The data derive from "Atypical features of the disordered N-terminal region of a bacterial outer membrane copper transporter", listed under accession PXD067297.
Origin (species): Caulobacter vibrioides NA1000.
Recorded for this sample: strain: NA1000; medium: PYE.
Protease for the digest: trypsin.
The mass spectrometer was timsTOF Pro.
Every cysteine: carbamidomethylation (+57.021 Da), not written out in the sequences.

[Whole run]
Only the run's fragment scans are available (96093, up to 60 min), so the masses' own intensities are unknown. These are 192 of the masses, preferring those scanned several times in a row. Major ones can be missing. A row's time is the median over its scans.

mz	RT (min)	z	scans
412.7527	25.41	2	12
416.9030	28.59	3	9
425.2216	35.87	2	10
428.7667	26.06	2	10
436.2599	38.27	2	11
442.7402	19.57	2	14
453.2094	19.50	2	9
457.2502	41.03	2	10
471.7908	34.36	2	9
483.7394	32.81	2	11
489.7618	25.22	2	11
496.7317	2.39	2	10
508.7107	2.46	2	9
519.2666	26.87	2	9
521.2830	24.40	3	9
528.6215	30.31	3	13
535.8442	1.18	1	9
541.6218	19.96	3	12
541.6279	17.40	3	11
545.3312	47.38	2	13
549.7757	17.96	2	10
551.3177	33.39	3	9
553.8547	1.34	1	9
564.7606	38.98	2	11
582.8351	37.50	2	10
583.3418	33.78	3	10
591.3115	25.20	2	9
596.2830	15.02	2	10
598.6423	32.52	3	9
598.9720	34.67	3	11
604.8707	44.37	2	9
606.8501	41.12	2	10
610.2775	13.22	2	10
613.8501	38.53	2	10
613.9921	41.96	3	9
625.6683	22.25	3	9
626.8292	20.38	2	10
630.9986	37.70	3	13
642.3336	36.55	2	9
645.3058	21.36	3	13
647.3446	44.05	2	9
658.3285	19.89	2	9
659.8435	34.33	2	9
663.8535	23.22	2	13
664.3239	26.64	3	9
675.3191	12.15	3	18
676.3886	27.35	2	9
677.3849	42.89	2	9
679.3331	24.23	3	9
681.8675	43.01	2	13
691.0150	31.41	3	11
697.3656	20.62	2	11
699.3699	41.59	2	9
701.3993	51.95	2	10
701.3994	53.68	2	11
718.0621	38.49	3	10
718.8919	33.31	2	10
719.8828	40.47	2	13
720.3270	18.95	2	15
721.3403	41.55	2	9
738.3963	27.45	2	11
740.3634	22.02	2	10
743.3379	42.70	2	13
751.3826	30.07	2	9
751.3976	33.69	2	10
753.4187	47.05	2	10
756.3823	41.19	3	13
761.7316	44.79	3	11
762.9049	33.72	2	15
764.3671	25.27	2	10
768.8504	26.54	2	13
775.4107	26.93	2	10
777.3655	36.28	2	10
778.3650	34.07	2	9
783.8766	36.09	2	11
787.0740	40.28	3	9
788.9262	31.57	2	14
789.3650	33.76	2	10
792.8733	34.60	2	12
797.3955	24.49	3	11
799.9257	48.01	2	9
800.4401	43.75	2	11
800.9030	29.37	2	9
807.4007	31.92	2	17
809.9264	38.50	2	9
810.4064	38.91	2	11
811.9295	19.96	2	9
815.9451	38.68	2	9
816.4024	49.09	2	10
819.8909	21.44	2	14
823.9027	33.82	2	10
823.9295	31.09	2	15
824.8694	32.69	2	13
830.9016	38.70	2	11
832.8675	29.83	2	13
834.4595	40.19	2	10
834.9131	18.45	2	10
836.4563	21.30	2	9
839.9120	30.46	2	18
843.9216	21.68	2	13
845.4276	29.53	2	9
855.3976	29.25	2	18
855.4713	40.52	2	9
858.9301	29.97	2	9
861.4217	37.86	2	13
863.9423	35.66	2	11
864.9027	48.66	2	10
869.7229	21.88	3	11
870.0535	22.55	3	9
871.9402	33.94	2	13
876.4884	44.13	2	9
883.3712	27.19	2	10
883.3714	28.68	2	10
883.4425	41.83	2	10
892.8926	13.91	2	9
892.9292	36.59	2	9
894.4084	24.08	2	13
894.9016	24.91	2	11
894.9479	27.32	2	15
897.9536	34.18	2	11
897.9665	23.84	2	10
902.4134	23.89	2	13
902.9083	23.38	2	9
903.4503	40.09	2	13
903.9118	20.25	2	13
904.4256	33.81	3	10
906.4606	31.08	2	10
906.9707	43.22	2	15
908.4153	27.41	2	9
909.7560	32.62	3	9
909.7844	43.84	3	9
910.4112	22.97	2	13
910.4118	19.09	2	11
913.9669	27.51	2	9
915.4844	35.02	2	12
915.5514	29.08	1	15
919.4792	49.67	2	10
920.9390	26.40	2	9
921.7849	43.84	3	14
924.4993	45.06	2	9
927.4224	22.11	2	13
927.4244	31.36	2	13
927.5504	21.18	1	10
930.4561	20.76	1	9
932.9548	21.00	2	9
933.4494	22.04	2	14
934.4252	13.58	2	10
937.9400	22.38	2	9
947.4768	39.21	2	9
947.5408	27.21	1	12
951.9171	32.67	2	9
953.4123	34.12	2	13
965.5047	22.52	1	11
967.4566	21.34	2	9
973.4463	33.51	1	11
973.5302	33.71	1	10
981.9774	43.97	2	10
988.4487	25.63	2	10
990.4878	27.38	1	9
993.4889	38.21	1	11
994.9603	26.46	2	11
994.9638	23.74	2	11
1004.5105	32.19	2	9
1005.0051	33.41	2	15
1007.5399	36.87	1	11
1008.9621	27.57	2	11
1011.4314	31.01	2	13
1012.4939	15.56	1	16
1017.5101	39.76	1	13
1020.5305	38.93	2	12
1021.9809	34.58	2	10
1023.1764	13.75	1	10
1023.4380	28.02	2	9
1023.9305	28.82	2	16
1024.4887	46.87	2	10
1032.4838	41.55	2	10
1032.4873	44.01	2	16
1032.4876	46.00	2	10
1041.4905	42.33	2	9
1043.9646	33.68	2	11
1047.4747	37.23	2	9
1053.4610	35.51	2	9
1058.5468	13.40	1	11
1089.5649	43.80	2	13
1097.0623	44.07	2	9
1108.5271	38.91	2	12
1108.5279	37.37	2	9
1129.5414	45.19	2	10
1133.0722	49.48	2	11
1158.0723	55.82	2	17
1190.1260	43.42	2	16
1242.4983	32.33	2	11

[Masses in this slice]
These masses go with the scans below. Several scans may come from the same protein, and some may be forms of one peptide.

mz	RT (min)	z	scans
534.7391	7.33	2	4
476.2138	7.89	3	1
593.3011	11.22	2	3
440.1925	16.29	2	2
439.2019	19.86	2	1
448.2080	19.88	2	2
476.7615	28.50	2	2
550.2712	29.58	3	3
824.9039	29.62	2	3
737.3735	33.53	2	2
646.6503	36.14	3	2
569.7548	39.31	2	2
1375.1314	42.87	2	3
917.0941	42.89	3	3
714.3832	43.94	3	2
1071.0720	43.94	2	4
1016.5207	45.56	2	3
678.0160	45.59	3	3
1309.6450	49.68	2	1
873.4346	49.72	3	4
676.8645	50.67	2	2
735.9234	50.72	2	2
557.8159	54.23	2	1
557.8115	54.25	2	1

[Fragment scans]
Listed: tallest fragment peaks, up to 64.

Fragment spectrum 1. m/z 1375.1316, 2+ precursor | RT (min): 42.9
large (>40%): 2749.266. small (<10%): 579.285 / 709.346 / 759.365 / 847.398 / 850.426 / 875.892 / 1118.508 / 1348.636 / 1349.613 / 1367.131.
Peak assignments: {"y7": 759.37, "y12": 1118.51, "y14 +VM": 1348.64, "b5": 579.29, "b8 +TGL": 850.43, "p": 2749.27}
Candidate peptides:
1) YTNTVTGLTYATDVMGASGSPDVSADR (uncertain)
Source protein: TonB-dependent outer membrane receptor (CCNA_01034, A0A0H3C8G9), if the peptide is right

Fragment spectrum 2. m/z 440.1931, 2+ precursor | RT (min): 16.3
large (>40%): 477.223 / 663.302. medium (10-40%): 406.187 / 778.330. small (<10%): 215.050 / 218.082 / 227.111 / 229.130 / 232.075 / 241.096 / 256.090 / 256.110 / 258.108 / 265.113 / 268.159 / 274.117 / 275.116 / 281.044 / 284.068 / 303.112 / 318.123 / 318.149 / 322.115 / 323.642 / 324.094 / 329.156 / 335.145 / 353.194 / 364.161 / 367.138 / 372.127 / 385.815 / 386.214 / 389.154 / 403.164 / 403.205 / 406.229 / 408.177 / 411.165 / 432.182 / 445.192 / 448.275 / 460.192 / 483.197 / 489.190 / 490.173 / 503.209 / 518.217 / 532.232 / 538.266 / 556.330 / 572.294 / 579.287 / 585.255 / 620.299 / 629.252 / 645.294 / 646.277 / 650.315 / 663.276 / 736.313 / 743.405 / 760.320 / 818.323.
Peak assignments: {"y2 +CR": 335.15, "y3 +A": 406.19, "y4 +A": 477.22, "y5 +W": 663.30, "y6 +D": 778.33, "b3 +TDW": 403.16, "y2-NH3": 318.12, "y3-NH3": 389.15, "y4-NH3": 460.19, "y5-NH3": 646.28, "y5-NH3²⁺": 323.64, "y6-H2O": 760.32, "int AC": 232.08, "int AAC": 303.11, "int WAAC": 489.19}
Candidate peptides:
1) TDWAACR (secure)
Source protein: TonB-dependent outer membrane receptor (CCNA_01034, A0A0H3C8G9)

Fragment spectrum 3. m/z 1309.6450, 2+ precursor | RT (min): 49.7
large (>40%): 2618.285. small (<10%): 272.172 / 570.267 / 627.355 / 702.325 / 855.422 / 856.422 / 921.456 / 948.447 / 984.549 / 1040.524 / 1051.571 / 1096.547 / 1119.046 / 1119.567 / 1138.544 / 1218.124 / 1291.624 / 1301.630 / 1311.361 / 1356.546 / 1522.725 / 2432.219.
Peak assignments: {"y2 +PR": 272.17, "y5 +NLQ": 627.36, "y7 +YM": 921.46, "y13": 1522.73, "y23": 2432.22, "b9": 855.42, "b12 +GAI": 1096.55, "p": 2618.29}
Candidate peptides:
1) DAPVGTNTVGAISAINDTYMNLQPR (probable)
Source protein: TonB-dependent outer membrane receptor (CCNA_01034, A0A0H3C8G9)

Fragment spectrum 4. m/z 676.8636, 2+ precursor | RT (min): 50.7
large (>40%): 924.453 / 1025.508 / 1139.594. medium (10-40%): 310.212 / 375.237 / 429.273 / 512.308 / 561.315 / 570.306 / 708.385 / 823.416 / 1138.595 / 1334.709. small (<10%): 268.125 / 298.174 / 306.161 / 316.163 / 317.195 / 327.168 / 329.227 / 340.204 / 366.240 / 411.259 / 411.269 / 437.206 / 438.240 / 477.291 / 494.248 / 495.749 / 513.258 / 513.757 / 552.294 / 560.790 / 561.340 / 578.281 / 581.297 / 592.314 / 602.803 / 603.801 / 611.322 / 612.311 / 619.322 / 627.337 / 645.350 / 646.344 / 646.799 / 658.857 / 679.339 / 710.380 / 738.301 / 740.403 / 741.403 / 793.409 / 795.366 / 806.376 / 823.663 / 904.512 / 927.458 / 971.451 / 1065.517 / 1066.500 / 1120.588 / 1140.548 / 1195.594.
Peak assignments: {"y3 +SIR": 375.24, "y4 +W": 561.32, "y5 +F": 708.39, "y6 +D": 823.42, "y7 +T": 924.45, "y8 +T": 1025.51, "y8²⁺": 513.26, "y9 +L": 1138.60, "b4": 429.27, "b6 +TD": 645.35, "b9 +FWS": 1065.52, "y6-NH3": 806.38, "y9-H2O": 1120.59, "y9-H2O²⁺": 560.79, "y10-H2O²⁺": 611.32, "b3-H2O": 310.21, "b4-H2O": 411.26, "b5-H2O": 512.31, "b6-H2O": 627.34, "y8²⁺+i": 513.76, "y9+i": 1139.59}
Candidate peptides:
1) LTLTTDFWSIR (secure)
Source protein: TonB-dependent outer membrane receptor (CCNA_01034, A0A0H3C8G9)

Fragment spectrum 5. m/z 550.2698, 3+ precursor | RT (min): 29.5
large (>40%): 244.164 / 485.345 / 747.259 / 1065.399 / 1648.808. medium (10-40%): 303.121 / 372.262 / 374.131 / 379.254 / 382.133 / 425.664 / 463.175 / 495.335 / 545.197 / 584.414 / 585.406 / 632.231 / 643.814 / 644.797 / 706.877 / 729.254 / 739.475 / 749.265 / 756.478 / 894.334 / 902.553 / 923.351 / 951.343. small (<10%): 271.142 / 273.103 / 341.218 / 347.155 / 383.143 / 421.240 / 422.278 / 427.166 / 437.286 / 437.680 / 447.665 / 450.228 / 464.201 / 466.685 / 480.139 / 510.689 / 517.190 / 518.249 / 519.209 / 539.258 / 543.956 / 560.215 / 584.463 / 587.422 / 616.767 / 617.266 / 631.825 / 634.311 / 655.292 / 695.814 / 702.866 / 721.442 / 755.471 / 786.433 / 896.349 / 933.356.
Peak assignments: {"y2 +PK": 244.16, "y3 +K": 372.26, "y4 +L": 485.35, "y5 +V": 584.41, "y7 +GN": 755.47, "y8 +F": 902.55, "y12²⁺": 702.87, "b3 +DEH": 382.13, "b4 +Y": 545.20, "b4²⁺": 273.10, "b5 +S": 632.23, "b6 +D": 747.26, "b6²⁺": 374.13, "b7 +F": 894.33, "b7²⁺": 447.67, "b8 +G": 951.34, "b9 +N": 1065.40, "y6-NH3²⁺": 341.22, "b6-H2O": 729.25, "b8-H2O": 933.36, "a8": 923.35, "int GNV": 271.14}
Candidate peptides:
1) DEHYSDFGNVLKPK (secure)
Source protein: TonB-dependent outer membrane receptor (CCNA_01034, A0A0H3C8G9)

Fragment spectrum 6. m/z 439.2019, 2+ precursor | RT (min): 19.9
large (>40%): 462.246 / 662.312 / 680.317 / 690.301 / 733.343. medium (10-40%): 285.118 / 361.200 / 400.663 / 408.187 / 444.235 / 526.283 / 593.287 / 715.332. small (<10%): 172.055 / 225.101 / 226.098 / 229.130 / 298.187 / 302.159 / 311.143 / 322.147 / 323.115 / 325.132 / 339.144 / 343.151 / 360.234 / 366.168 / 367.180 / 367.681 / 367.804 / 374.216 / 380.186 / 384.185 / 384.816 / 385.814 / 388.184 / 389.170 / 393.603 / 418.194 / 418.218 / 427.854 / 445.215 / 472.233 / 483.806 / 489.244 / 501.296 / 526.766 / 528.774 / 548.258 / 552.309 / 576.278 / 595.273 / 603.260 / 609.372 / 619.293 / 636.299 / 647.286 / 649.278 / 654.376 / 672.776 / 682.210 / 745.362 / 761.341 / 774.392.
Peak assignments: {"y2 +WR": 361.20, "y3 +T": 462.25, "y4 +M": 593.29, "y5 +S(-18.01)": 662.31, "y6 +A": 733.34, "y6²⁺": 367.18, "b4": 285.12, "y3-H2O": 444.24, "y3-NH3": 445.22, "y6-H2O": 715.33}
Candidate peptides:
1) GSAS(-18.01)MTWR (probable)
Source protein: TonB-dependent outer membrane receptor (CCNA_01034, A0A0H3C8G9)

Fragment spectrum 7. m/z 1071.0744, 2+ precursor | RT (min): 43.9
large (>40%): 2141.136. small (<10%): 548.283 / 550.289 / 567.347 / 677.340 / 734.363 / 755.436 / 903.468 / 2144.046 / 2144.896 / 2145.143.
Peak assignments: {"y4": 548.28, "y9": 903.47, "b6": 567.35, "b8 +TS": 755.44, "p": 2141.14}
Candidate peptides:
1) LPGVTVTSAGNQIGLGGAPEFR (uncertain)
Source protein: TonB-dependent outer membrane receptor (CCNA_01034, A0A0H3C8G9), if the peptide is right

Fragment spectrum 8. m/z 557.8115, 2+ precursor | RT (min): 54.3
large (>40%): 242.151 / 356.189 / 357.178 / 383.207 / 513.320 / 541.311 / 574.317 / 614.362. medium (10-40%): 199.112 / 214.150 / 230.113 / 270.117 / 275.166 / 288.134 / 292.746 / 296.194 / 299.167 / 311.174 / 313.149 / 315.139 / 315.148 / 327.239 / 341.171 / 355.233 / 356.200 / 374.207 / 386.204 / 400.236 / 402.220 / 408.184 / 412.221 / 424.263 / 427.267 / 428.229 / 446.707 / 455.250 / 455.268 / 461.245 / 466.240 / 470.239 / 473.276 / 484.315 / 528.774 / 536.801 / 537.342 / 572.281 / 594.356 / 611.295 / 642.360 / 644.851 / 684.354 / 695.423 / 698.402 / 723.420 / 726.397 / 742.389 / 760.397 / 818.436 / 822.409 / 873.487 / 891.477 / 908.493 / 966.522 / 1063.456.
Peak assignments: {"y4": 374.21, "y5 +V": 473.28, "y6 +T": 574.32, "y7 +W": 760.40, "y8 +L": 873.49, "b3 +GAI": 242.15, "b4 +L": 355.23, "b5 +W": 541.31, "b6 +T": 642.36, "y4-NH3": 357.18, "y7-H2O": 742.39, "b7-H2O": 723.42, "b9-H2O": 908.49, "b10-NH3": 966.52, "a4": 327.24, "a5": 513.32, "a6": 614.36, "int TVGQ": 386.20}
Candidate peptides:
1) GAILWTVGQGL (probable)
Source protein: TonB-dependent outer membrane receptor (CCNA_01034, A0A0H3C8G9)

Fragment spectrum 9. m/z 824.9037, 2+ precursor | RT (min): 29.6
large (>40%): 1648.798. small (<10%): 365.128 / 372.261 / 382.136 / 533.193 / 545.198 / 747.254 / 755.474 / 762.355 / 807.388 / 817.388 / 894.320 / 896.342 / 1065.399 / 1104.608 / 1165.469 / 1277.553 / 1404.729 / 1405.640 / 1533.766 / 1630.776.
The same neutral mass as scan 5, at another charge and at about the same time. Shared peaks include scan 5's b3, b4, b6, b7, b9, y3 and y7.
Peak assignments: {"y3 +KPK": 372.26, "y7": 755.47, "y10 +SDF": 1104.61, "y12 +HY": 1404.73, "y13 +E": 1533.77, "b3 +DEH": 382.14, "b4 +Y": 545.20, "b6 +SD": 747.25, "b7 +F": 894.32, "b9 +GN": 1065.40, "b9²⁺": 533.19, "b11 +VL": 1277.55, "b12 +K": 1405.64, "p": 1648.80}
Candidate peptides:
1) DEHYSDFGNVLKPK (secure)
Source protein: TonB-dependent outer membrane receptor (CCNA_01034, A0A0H3C8G9)

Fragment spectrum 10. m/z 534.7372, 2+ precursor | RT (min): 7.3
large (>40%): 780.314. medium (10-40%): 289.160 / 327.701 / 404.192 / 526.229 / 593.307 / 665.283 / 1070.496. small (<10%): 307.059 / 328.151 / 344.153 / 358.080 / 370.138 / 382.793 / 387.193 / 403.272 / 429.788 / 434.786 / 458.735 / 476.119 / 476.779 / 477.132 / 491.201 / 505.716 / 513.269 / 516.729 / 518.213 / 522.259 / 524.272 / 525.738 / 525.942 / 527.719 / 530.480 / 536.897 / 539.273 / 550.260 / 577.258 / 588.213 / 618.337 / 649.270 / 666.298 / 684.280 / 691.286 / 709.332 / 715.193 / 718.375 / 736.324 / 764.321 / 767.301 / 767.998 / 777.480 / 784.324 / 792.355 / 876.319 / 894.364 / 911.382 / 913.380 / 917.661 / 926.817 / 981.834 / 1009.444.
Peak assignments: {"y2 +NR": 289.16, "y3 +D": 404.19, "b3 +RET": 387.19, "b4 +Y": 550.26, "b5 +D": 665.28, "b6 +D": 780.31, "b7 +N": 894.36, "p-H2O²⁺": 525.74, "p-NH3²⁺": 526.23}
Candidate peptides:
1) RETYDDNR (probable)
Source protein: TonB-dependent outer membrane receptor (CCNA_01034, A0A0H3C8G9)

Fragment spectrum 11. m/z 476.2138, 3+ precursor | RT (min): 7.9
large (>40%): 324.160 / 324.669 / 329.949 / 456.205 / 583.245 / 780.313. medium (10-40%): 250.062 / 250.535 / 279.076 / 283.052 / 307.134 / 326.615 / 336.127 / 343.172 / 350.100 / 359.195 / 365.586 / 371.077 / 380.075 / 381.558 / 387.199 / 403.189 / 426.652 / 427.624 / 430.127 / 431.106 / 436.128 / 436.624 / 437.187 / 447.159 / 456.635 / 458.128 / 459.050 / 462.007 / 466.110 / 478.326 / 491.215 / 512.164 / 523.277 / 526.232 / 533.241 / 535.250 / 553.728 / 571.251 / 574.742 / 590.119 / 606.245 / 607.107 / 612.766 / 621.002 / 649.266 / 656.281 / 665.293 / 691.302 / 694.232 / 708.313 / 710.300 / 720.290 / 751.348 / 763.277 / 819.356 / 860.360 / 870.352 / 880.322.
Relative to scan 10, this peptide measures about 358.16 Da heavier. The peaks in common include scan 10's b3, b5 and b6.
Peak assignments: {"y5²⁺": 324.16, "y9²⁺": 571.25, "b3 +RET": 387.20, "b5 +YD": 665.29, "b6 +D": 780.31, "b9²⁺ +NRD": 583.25, "y7-NH3": 860.36, "b4-NH3": 533.24, "b6-NH3": 763.28, "b9-NH3²⁺": 574.74}
Candidate peptides:
1) RETYDDNRDSR (probable)
Source protein: TonB-dependent outer membrane receptor (CCNA_01034, A0A0H3C8G9)

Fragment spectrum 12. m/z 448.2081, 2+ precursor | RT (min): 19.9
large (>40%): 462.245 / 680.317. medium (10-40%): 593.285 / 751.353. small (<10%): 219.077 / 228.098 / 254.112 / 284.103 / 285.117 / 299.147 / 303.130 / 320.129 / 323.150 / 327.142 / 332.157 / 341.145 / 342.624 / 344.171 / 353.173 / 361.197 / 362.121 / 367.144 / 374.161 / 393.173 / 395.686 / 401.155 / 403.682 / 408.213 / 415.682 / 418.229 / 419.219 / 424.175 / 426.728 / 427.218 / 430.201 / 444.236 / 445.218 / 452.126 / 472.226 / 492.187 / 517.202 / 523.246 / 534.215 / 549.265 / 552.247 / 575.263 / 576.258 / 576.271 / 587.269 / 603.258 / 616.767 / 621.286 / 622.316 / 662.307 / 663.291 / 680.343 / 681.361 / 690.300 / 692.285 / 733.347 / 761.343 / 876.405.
Relative to scan 6, the neutral mass is about 18.01 Da heavier. Shared peaks include scan 6's y2, y3 and y4. Shifted by that mass: that scan's b4 to 303.13, y5 to 680.32, y6 to 751.35.
Peak assignments: {"y2 +WR": 361.20, "y3 +T": 462.25, "y4 +M": 593.29, "y5 +S": 680.32, "y6 +A": 751.35, "b4": 303.13, "y2-NH3": 344.17, "y3-H2O": 444.24, "y3-NH3": 445.22, "y4-NH3": 576.26, "y5-H2O": 662.31, "y5-NH3": 663.29, "y6-H2O": 733.35, "b4-H2O": 285.12, "b6-H2O": 517.20, "int SMT": 320.13}
Candidate peptides:
1) GSASMTWR (secure)
Source protein: TonB-dependent outer membrane receptor (CCNA_01034, A0A0H3C8G9)

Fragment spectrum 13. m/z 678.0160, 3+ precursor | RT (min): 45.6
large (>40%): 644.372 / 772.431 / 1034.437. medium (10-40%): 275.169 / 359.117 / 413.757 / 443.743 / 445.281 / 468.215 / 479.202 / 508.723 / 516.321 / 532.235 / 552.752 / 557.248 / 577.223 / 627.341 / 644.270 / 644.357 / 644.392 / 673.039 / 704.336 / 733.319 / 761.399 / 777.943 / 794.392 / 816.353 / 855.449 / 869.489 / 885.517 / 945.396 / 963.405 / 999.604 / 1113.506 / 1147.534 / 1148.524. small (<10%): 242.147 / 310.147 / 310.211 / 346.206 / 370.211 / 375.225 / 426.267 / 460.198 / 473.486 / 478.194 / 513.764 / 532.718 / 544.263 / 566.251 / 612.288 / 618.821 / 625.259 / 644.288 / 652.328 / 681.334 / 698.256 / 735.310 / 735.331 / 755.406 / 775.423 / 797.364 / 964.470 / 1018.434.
Peak assignments: {"y3 +AGK": 275.17, "y4 +A": 346.21, "y5 +V": 445.28, "y6 +A": 516.32, "y7 +Q": 644.37, "y8 +Q": 772.43, "y9 +L": 885.52, "y16²⁺": 777.94, "b4": 478.19, "b7 +PSA": 733.32, "b9 +TE": 963.41, "b10 +A": 1034.44, "b11 +L": 1147.53, "y7-NH3": 627.34, "y8-NH3": 755.41, "b6-H2O": 644.27, "b8-H2O": 816.35, "b9-H2O": 945.40, "int LQQ": 370.21}
Candidate peptides:
1) FDQSPSATEALLQQAVAAGK (secure)
Source protein: TonB-dependent outer membrane receptor (CCNA_01034, A0A0H3C8G9)

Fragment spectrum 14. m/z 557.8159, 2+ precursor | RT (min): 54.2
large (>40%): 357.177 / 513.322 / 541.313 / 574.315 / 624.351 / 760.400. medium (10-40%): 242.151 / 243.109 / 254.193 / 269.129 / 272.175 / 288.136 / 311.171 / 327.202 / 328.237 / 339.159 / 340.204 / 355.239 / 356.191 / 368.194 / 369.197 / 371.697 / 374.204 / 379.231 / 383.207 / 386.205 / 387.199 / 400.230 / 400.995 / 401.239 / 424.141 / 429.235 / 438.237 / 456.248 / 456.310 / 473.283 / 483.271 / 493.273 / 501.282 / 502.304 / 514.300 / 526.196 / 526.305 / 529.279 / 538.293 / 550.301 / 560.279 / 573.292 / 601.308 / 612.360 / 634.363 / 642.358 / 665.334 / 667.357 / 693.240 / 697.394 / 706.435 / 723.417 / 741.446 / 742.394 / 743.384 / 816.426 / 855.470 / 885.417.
Same precursor as scan 8 and at about the same time. Shared peaks include that scan's b3, b4, b5, b6, y4, y6 and y7.
Peak assignments: {"y4": 374.20, "y6 +TV": 574.32, "y7 +W": 760.40, "b3 +GAI": 242.15, "b4 +L": 355.24, "b5 +W": 541.31, "b6 +T": 642.36, "y4-H2O": 356.19, "y4-NH3": 357.18, "y5-NH3": 456.25, "y7-H2O": 742.39, "y7-NH3": 743.38, "y8-H2O": 855.47, "b6-H2O": 624.35, "b7-H2O": 723.42, "a5": 513.32, "int GQG": 243.11, "int TVGQ": 386.21, "int ILWT": 514.30}
Candidate peptides:
1) GAILWTVGQGL (secure)
Source protein: TonB-dependent outer membrane receptor (CCNA_01034, A0A0H3C8G9)

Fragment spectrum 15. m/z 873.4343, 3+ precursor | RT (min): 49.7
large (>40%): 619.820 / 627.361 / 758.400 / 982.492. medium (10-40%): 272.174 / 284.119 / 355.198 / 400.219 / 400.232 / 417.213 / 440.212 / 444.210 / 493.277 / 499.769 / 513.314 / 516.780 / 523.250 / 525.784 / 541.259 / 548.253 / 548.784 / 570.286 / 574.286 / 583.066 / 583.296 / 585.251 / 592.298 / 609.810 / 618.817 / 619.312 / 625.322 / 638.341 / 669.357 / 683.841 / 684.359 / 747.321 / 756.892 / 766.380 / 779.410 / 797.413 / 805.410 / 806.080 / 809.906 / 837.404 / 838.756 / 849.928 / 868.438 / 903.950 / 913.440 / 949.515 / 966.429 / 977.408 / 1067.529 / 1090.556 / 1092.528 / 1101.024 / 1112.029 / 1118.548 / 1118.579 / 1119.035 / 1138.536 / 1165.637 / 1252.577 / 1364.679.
Peak assignments: {"y2 +PR": 272.17, "y3 +Q": 400.23, "y4 +L": 513.31, "y5 +N": 627.36, "y6 +M": 758.40, "y11": 1364.68, "y18²⁺": 982.49, "y21²⁺ +GTN": 1118.55, "b3 +DAP": 284.12, "b5 +VG": 440.21, "b6 +T": 541.26, "y14-NH3²⁺": 809.91, "b6-H2O": 523.25, "b9-H2O": 837.40, "int PVGT": 355.20, "int INDT": 444.21, "int PVGTNT": 570.29}
Candidate peptides:
1) DAPVGTNTVGAISAINDTYMNLQPR (probable)
Source protein: TonB-dependent outer membrane receptor (CCNA_01034, A0A0H3C8G9)

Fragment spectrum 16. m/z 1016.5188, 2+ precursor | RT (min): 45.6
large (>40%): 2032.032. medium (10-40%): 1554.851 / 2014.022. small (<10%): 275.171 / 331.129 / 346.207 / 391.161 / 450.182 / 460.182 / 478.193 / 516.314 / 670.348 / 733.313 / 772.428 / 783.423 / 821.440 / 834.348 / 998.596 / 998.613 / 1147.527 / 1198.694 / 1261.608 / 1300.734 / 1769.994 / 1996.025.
The same neutral mass as scan 13, in a different charge state and at about the same time. The peaks in common include that scan's b4, b7, b11, y3, y4, y6 and y8.
Peak assignments: {"y3 +AGK": 275.17, "y4 +A": 346.21, "y6 +AV": 516.31, "y8 +QQ": 772.43, "y10 +LL": 998.60, "y16": 1554.85, "y17²⁺ +S": 821.44, "b3 +FDQ": 391.16, "b4 +S": 478.19, "b7 +PSA": 733.31, "b11": 1147.53, "b4-H2O": 460.18, "p": 2032.03}
Candidate peptides:
1) FDQSPSATEALLQQAVAAGK (secure)
Source protein: TonB-dependent outer membrane receptor (CCNA_01034, A0A0H3C8G9)

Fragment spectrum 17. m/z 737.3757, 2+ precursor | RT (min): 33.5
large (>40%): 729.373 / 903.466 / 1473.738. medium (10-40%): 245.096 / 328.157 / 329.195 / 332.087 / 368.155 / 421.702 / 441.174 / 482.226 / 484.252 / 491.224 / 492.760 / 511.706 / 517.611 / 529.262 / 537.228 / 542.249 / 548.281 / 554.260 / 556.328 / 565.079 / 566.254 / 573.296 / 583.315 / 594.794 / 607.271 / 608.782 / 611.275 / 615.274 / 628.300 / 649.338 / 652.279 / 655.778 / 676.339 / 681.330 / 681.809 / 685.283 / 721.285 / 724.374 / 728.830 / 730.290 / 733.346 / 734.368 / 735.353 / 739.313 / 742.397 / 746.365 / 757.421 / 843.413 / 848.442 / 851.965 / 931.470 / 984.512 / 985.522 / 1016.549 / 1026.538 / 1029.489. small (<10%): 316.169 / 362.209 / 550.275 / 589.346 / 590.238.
Peak assignments: {"y4": 548.28, "y6 +GA": 676.34, "y9 +GLG": 903.47, "y10 +I": 1016.55, "b7": 628.30, "y13-H2O²⁺": 649.34, "b5-NH3": 441.17, "b6-NH3": 554.26, "b7-NH3": 611.28, "p": 1473.74}
Candidate peptides:
1) SAGNQIGLGGAPEFR (probable)
Source protein: TonB-dependent outer membrane receptor (CCNA_01034, A0A0H3C8G9)

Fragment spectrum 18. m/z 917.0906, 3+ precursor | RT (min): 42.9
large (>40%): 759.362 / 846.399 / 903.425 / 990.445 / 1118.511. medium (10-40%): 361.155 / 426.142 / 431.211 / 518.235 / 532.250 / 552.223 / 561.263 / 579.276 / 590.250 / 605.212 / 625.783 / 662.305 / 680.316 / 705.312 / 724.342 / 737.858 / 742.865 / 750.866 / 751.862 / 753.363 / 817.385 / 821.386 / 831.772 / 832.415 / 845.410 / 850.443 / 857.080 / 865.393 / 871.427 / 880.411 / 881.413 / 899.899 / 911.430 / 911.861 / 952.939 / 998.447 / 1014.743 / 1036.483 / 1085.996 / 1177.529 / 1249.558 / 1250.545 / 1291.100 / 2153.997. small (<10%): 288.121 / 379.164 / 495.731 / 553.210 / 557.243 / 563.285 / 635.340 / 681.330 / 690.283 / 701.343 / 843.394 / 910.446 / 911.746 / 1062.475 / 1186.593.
Peak assignments: {"y6": 662.31, "y7 +P": 759.36, "y8 +S": 846.40, "y9 +G": 903.43, "y10 +S": 990.45, "y10²⁺": 495.73, "y12 +GA": 1118.51, "y13 +M": 1249.56, "y18²⁺": 899.90, "y22²⁺": 1086.00, "b3 +YTN": 379.16, "b5 +TV": 579.28, "b6 +T": 680.32, "b8 +GL": 850.44, "y20-NH3²⁺": 998.45, "y22-NH3": 2154.00, "y24-NH3²⁺": 1177.53, "b3-H2O": 361.16, "b5-H2O": 561.26, "b8-H2O": 832.42, "p-NH3³⁺": 911.43, "int ATD": 288.12}
Candidate peptides:
1) YTNTVTGLTYATDVMGASGSPDVSADR (probable)
Source protein: TonB-dependent outer membrane receptor (CCNA_01034, A0A0H3C8G9)

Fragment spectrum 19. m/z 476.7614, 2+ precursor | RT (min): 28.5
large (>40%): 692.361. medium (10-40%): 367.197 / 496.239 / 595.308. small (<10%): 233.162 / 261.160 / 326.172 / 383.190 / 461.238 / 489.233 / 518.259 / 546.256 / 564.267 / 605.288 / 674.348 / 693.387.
Peak assignments: {"y3 +YGK": 367.20, "y4 +E": 496.24, "y5 +V": 595.31, "y6 +P": 692.36, "b2 +FI": 261.16, "y6-H2O": 674.35, "a2": 233.16, "int PVE": 326.17, "int PVEY": 489.23, "int PVEYG": 546.26}
Candidate peptides:
1) FIPVEYGK (secure)
Source protein: TonB-dependent outer membrane receptor (CCNA_01034, A0A0H3C8G9)

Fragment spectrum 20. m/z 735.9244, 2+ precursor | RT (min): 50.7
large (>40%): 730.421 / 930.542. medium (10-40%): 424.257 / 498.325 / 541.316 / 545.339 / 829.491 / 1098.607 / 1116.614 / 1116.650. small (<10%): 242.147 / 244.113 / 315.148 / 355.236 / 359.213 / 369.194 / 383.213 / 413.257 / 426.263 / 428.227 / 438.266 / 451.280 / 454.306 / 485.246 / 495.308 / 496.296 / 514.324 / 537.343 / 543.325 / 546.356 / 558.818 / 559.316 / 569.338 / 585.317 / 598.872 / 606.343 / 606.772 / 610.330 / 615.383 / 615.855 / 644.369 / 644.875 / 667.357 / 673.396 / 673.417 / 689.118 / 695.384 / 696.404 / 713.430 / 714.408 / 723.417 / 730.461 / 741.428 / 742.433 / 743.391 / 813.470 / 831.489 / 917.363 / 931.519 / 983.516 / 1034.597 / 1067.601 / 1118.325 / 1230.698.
Relative to scan 14, this peptide measures about 356.22 Da heavier. Shared peaks include that scan's b3, b4 and b5. Shifted by that mass: scan 14's y4 to 730.42 (y7 here), y6 to 930.54 (y9 here), y7 to 1116.61 (y10 here).
Peak assignments: {"y5": 545.34, "y6 +Q": 673.40, "y7 +G": 730.42, "y8 +V": 829.49, "y9 +T": 930.54, "y10 +W": 1116.61, "y10²⁺": 558.82, "b3 +GAI": 242.15, "b4 +L": 355.24, "b5 +W": 541.32, "b7 +TV": 741.43, "b10 +GQG": 983.52, "y10-H2O": 1098.61, "y11-H2O²⁺": 606.34, "b7-H2O": 723.42, "a7": 713.43, "int ILW": 413.26, "y10²⁺+i": 559.32}
Candidate peptides:
1) GAILWTVGQGLSLR (secure)
Source protein: TonB-dependent outer membrane receptor (CCNA_01034, A0A0H3C8G9)

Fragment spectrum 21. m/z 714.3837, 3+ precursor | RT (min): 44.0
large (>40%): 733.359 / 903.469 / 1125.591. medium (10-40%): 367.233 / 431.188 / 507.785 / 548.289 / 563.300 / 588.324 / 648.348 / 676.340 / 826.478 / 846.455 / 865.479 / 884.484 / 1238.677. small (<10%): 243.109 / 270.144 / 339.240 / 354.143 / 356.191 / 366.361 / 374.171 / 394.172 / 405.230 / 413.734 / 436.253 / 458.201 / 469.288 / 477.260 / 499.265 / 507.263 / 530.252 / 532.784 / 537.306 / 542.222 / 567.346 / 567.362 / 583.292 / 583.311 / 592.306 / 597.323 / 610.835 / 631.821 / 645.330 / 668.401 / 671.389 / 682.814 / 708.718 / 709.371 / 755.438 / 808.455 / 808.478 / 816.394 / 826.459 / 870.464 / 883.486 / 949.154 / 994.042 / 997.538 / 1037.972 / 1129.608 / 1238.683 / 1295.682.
Compared with scan 17, this peptide measures about 667.39 Da heavier. Recurring here: scan 17's y4, y6 and y9. Moved by the same mass: scan 17's b7 to 1295.68 (b14 here).
Peak assignments: {"y4": 548.29, "y6 +GA": 676.34, "y7 +G": 733.36, "y8 +L": 846.46, "y9 +G": 903.47, "b4": 367.23, "b6 +TV": 567.35, "b7 +T": 668.40, "b8 +S": 755.44, "b9 +A": 826.46, "b10 +G": 883.49, "b11 +N": 997.54, "b12 +Q": 1125.59, "b13 +I": 1238.68, "b14 +G": 1295.68, "b9-H2O": 808.46, "b10-H2O": 865.48, "a4": 339.24, "p-NH3³⁺": 708.72, "int NQ": 243.11, "int NQI": 356.19, "int PEF": 374.17}
Candidate peptides:
1) LPGVTVTSAGNQIGLGGAPEFR (probable)
2) PLGVTVTSAGNQIGLGGAPEFR (outside chance)
Two adjacent residues could be the other way round.
Source protein: TonB-dependent outer membrane receptor (CCNA_01034, A0A0H3C8G9)

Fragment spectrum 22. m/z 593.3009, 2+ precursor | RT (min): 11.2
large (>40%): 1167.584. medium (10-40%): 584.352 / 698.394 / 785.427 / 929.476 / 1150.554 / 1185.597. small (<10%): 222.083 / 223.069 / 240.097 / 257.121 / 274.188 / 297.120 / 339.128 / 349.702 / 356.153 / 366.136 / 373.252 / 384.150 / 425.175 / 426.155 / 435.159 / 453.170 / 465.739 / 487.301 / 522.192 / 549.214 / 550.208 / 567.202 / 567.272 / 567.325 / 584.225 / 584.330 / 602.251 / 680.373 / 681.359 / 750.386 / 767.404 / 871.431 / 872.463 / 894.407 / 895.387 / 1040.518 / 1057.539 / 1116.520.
Peak assignments: {"y2 +VR": 274.19, "y3 +V": 373.25, "y4 +N": 487.30, "y5 +P": 584.35, "y6 +N": 698.39, "y6²⁺": 349.70, "y7 +S": 785.43, "y8 +S": 872.46, "y9 +G": 929.48, "y10 +Q": 1057.54, "b2 +QQ": 257.12, "b6": 602.25, "y5-NH3": 567.33, "y6-NH3": 681.36, "y7-H2O": 767.40, "y10-NH3": 1040.52, "b2-NH3": 240.10, "b3-NH3": 297.12, "b4-NH3": 384.15, "b9-H2O": 894.41, "b9-NH3": 895.39, "p": 1185.60}
Candidate peptides:
1) QQGSSNPNVVR (secure)
Source protein: TonB-dependent outer membrane receptor (CCNA_01034, A0A0H3C8G9)

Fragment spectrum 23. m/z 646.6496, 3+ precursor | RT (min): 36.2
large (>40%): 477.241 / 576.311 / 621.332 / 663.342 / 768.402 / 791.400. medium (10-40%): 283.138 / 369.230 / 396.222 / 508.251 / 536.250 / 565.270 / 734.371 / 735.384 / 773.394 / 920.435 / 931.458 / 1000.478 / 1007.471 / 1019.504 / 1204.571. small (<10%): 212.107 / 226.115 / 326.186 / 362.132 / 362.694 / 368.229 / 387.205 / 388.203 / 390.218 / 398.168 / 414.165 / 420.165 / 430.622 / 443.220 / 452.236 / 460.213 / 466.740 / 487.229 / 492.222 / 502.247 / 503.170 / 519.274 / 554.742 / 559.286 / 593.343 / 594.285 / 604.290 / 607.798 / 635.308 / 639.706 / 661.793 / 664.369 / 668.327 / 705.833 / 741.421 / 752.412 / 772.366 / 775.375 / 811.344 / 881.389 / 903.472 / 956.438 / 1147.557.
Peak assignments: {"y4": 477.24, "y5 +V": 576.31, "y6 +S": 663.34, "y7 +A": 734.37, "y8 +G": 791.40, "y9 +E": 920.44, "y10 +S": 1007.47, "b3 +APN": 283.14, "b4 +L": 396.22, "b6 +PQ": 621.33, "b7 +F": 768.40, "b8 +Y": 931.46, "b10 +SE": 1147.56, "b11 +G": 1204.57, "y4-NH3": 460.21, "y5-NH3": 559.29, "y8-H2O": 773.39, "y8-H2O²⁺": 387.21, "b9-H2O": 1000.48, "a4": 368.23, "a8": 903.47, "int FYS": 398.17, "int PQFY": 536.25}
Candidate peptides:
1) APNLPQFYSEGASVSNTR (secure)
Source protein: TonB-dependent outer membrane receptor (CCNA_01034, A0A0H3C8G9)

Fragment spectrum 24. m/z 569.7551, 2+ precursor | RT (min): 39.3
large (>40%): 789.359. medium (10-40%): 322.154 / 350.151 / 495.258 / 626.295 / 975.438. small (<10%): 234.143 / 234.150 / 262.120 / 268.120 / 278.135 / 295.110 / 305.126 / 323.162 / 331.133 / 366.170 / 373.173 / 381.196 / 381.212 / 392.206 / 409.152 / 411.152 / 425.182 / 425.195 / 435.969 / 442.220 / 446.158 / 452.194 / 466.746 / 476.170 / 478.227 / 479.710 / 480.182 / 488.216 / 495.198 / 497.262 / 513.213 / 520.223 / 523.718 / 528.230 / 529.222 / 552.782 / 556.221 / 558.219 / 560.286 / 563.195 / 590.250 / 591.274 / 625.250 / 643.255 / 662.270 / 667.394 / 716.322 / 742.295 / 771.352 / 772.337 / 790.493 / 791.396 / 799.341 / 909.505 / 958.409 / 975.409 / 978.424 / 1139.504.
Peak assignments: {"y2 +SK": 234.14, "y3 +F": 381.21, "y4 +N": 495.26, "y5 +M": 626.30, "y6 +Y": 789.36, "y7 +W": 975.44, "y7²⁺": 488.22, "b2 +YW": 350.15, "b3 +Y": 513.21, "y4-NH3": 478.23, "y6-H2O": 771.35, "y6-NH3": 772.34, "y7-NH3": 958.41, "y7-NH3²⁺": 479.71, "b3-H2O": 495.20, "a2": 322.15, "int NF": 262.12, "int YM": 295.11, "int YMN": 409.15, "int YMNF": 556.22}
Candidate peptides:
1) YWYMNFSK (secure)
Source protein: TonB-dependent outer membrane receptor (CCNA_01034, A0A0H3C8G9)

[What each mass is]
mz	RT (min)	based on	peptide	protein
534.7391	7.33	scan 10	RETYDDNR	TonB-dependent outer membrane receptor (A0A0H3C8G9)
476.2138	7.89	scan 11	RETYDDNRDSR	TonB-dependent outer membrane receptor (A0A0H3C8G9)
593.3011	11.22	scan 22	QQGSSNPNVVR	TonB-dependent outer membrane receptor (A0A0H3C8G9)
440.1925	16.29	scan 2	TDWAACR	TonB-dependent outer membrane receptor (A0A0H3C8G9)
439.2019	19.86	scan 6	GSAS(-18.01)MTWR	TonB-dependent outer membrane receptor (A0A0H3C8G9)
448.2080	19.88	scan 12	GSASMTWR	TonB-dependent outer membrane receptor (A0A0H3C8G9)
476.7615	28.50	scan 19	FIPVEYGK	TonB-dependent outer membrane receptor (A0A0H3C8G9)
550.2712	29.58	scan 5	DEHYSDFGNVLKPK	TonB-dependent outer membrane receptor (A0A0H3C8G9)
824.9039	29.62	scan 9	DEHYSDFGNVLKPK	TonB-dependent outer membrane receptor (A0A0H3C8G9)
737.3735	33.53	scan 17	SAGNQIGLGGAPEFR	TonB-dependent outer membrane receptor (A0A0H3C8G9)
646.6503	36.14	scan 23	APNLPQFYSEGASVSNTR	TonB-dependent outer membrane receptor (A0A0H3C8G9)
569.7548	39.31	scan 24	YWYMNFSK	TonB-dependent outer membrane receptor (A0A0H3C8G9)
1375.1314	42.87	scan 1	YTNTVTGLTYATDVMGASGSPDVSADR (uncertain)	TonB-dependent outer membrane receptor (A0A0H3C8G9), if the peptide is right
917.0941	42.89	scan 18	YTNTVTGLTYATDVMGASGSPDVSADR	TonB-dependent outer membrane receptor (A0A0H3C8G9)
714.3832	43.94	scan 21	LPGVTVTSAGNQIGLGGAPEFR	TonB-dependent outer membrane receptor (A0A0H3C8G9)
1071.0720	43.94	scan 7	LPGVTVTSAGNQIGLGGAPEFR (uncertain)	TonB-dependent outer membrane receptor (A0A0H3C8G9), if the peptide is right
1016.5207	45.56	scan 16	FDQSPSATEALLQQAVAAGK	TonB-dependent outer membrane receptor (A0A0H3C8G9)
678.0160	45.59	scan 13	FDQSPSATEALLQQAVAAGK	TonB-dependent outer membrane receptor (A0A0H3C8G9)
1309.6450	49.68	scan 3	DAPVGTNTVGAISAINDTYMNLQPR	TonB-dependent outer membrane receptor (A0A0H3C8G9)
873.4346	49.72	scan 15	DAPVGTNTVGAISAINDTYMNLQPR	TonB-dependent outer membrane receptor (A0A0H3C8G9)
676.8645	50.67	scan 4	LTLTTDFWSIR	TonB-dependent outer membrane receptor (A0A0H3C8G9)
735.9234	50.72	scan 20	GAILWTVGQGLSLR	TonB-dependent outer membrane receptor (A0A0H3C8G9)
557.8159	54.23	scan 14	GAILWTVGQGL	TonB-dependent outer membrane receptor (A0A0H3C8G9)
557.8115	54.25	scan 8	GAILWTVGQGL	TonB-dependent outer membrane receptor (A0A0H3C8G9)

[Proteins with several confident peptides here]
- Scans 2, 3, 4, 5, 6, 8, 9, 10, 11, 12, 13, 14, 15, 16, 17, 18, 19, 20, 21, 22, 23 and 24: 17 peptides of TonB-dependent outer membrane receptor (CCNA_01034, A0A0H3C8G9). These scans cover residues 662-672, 679-705, 739-766, 775-799, 841-859, 881-916, 949-998 and 1085-1092 of its 1094 residues. Scans 1 and 7 may belong here too.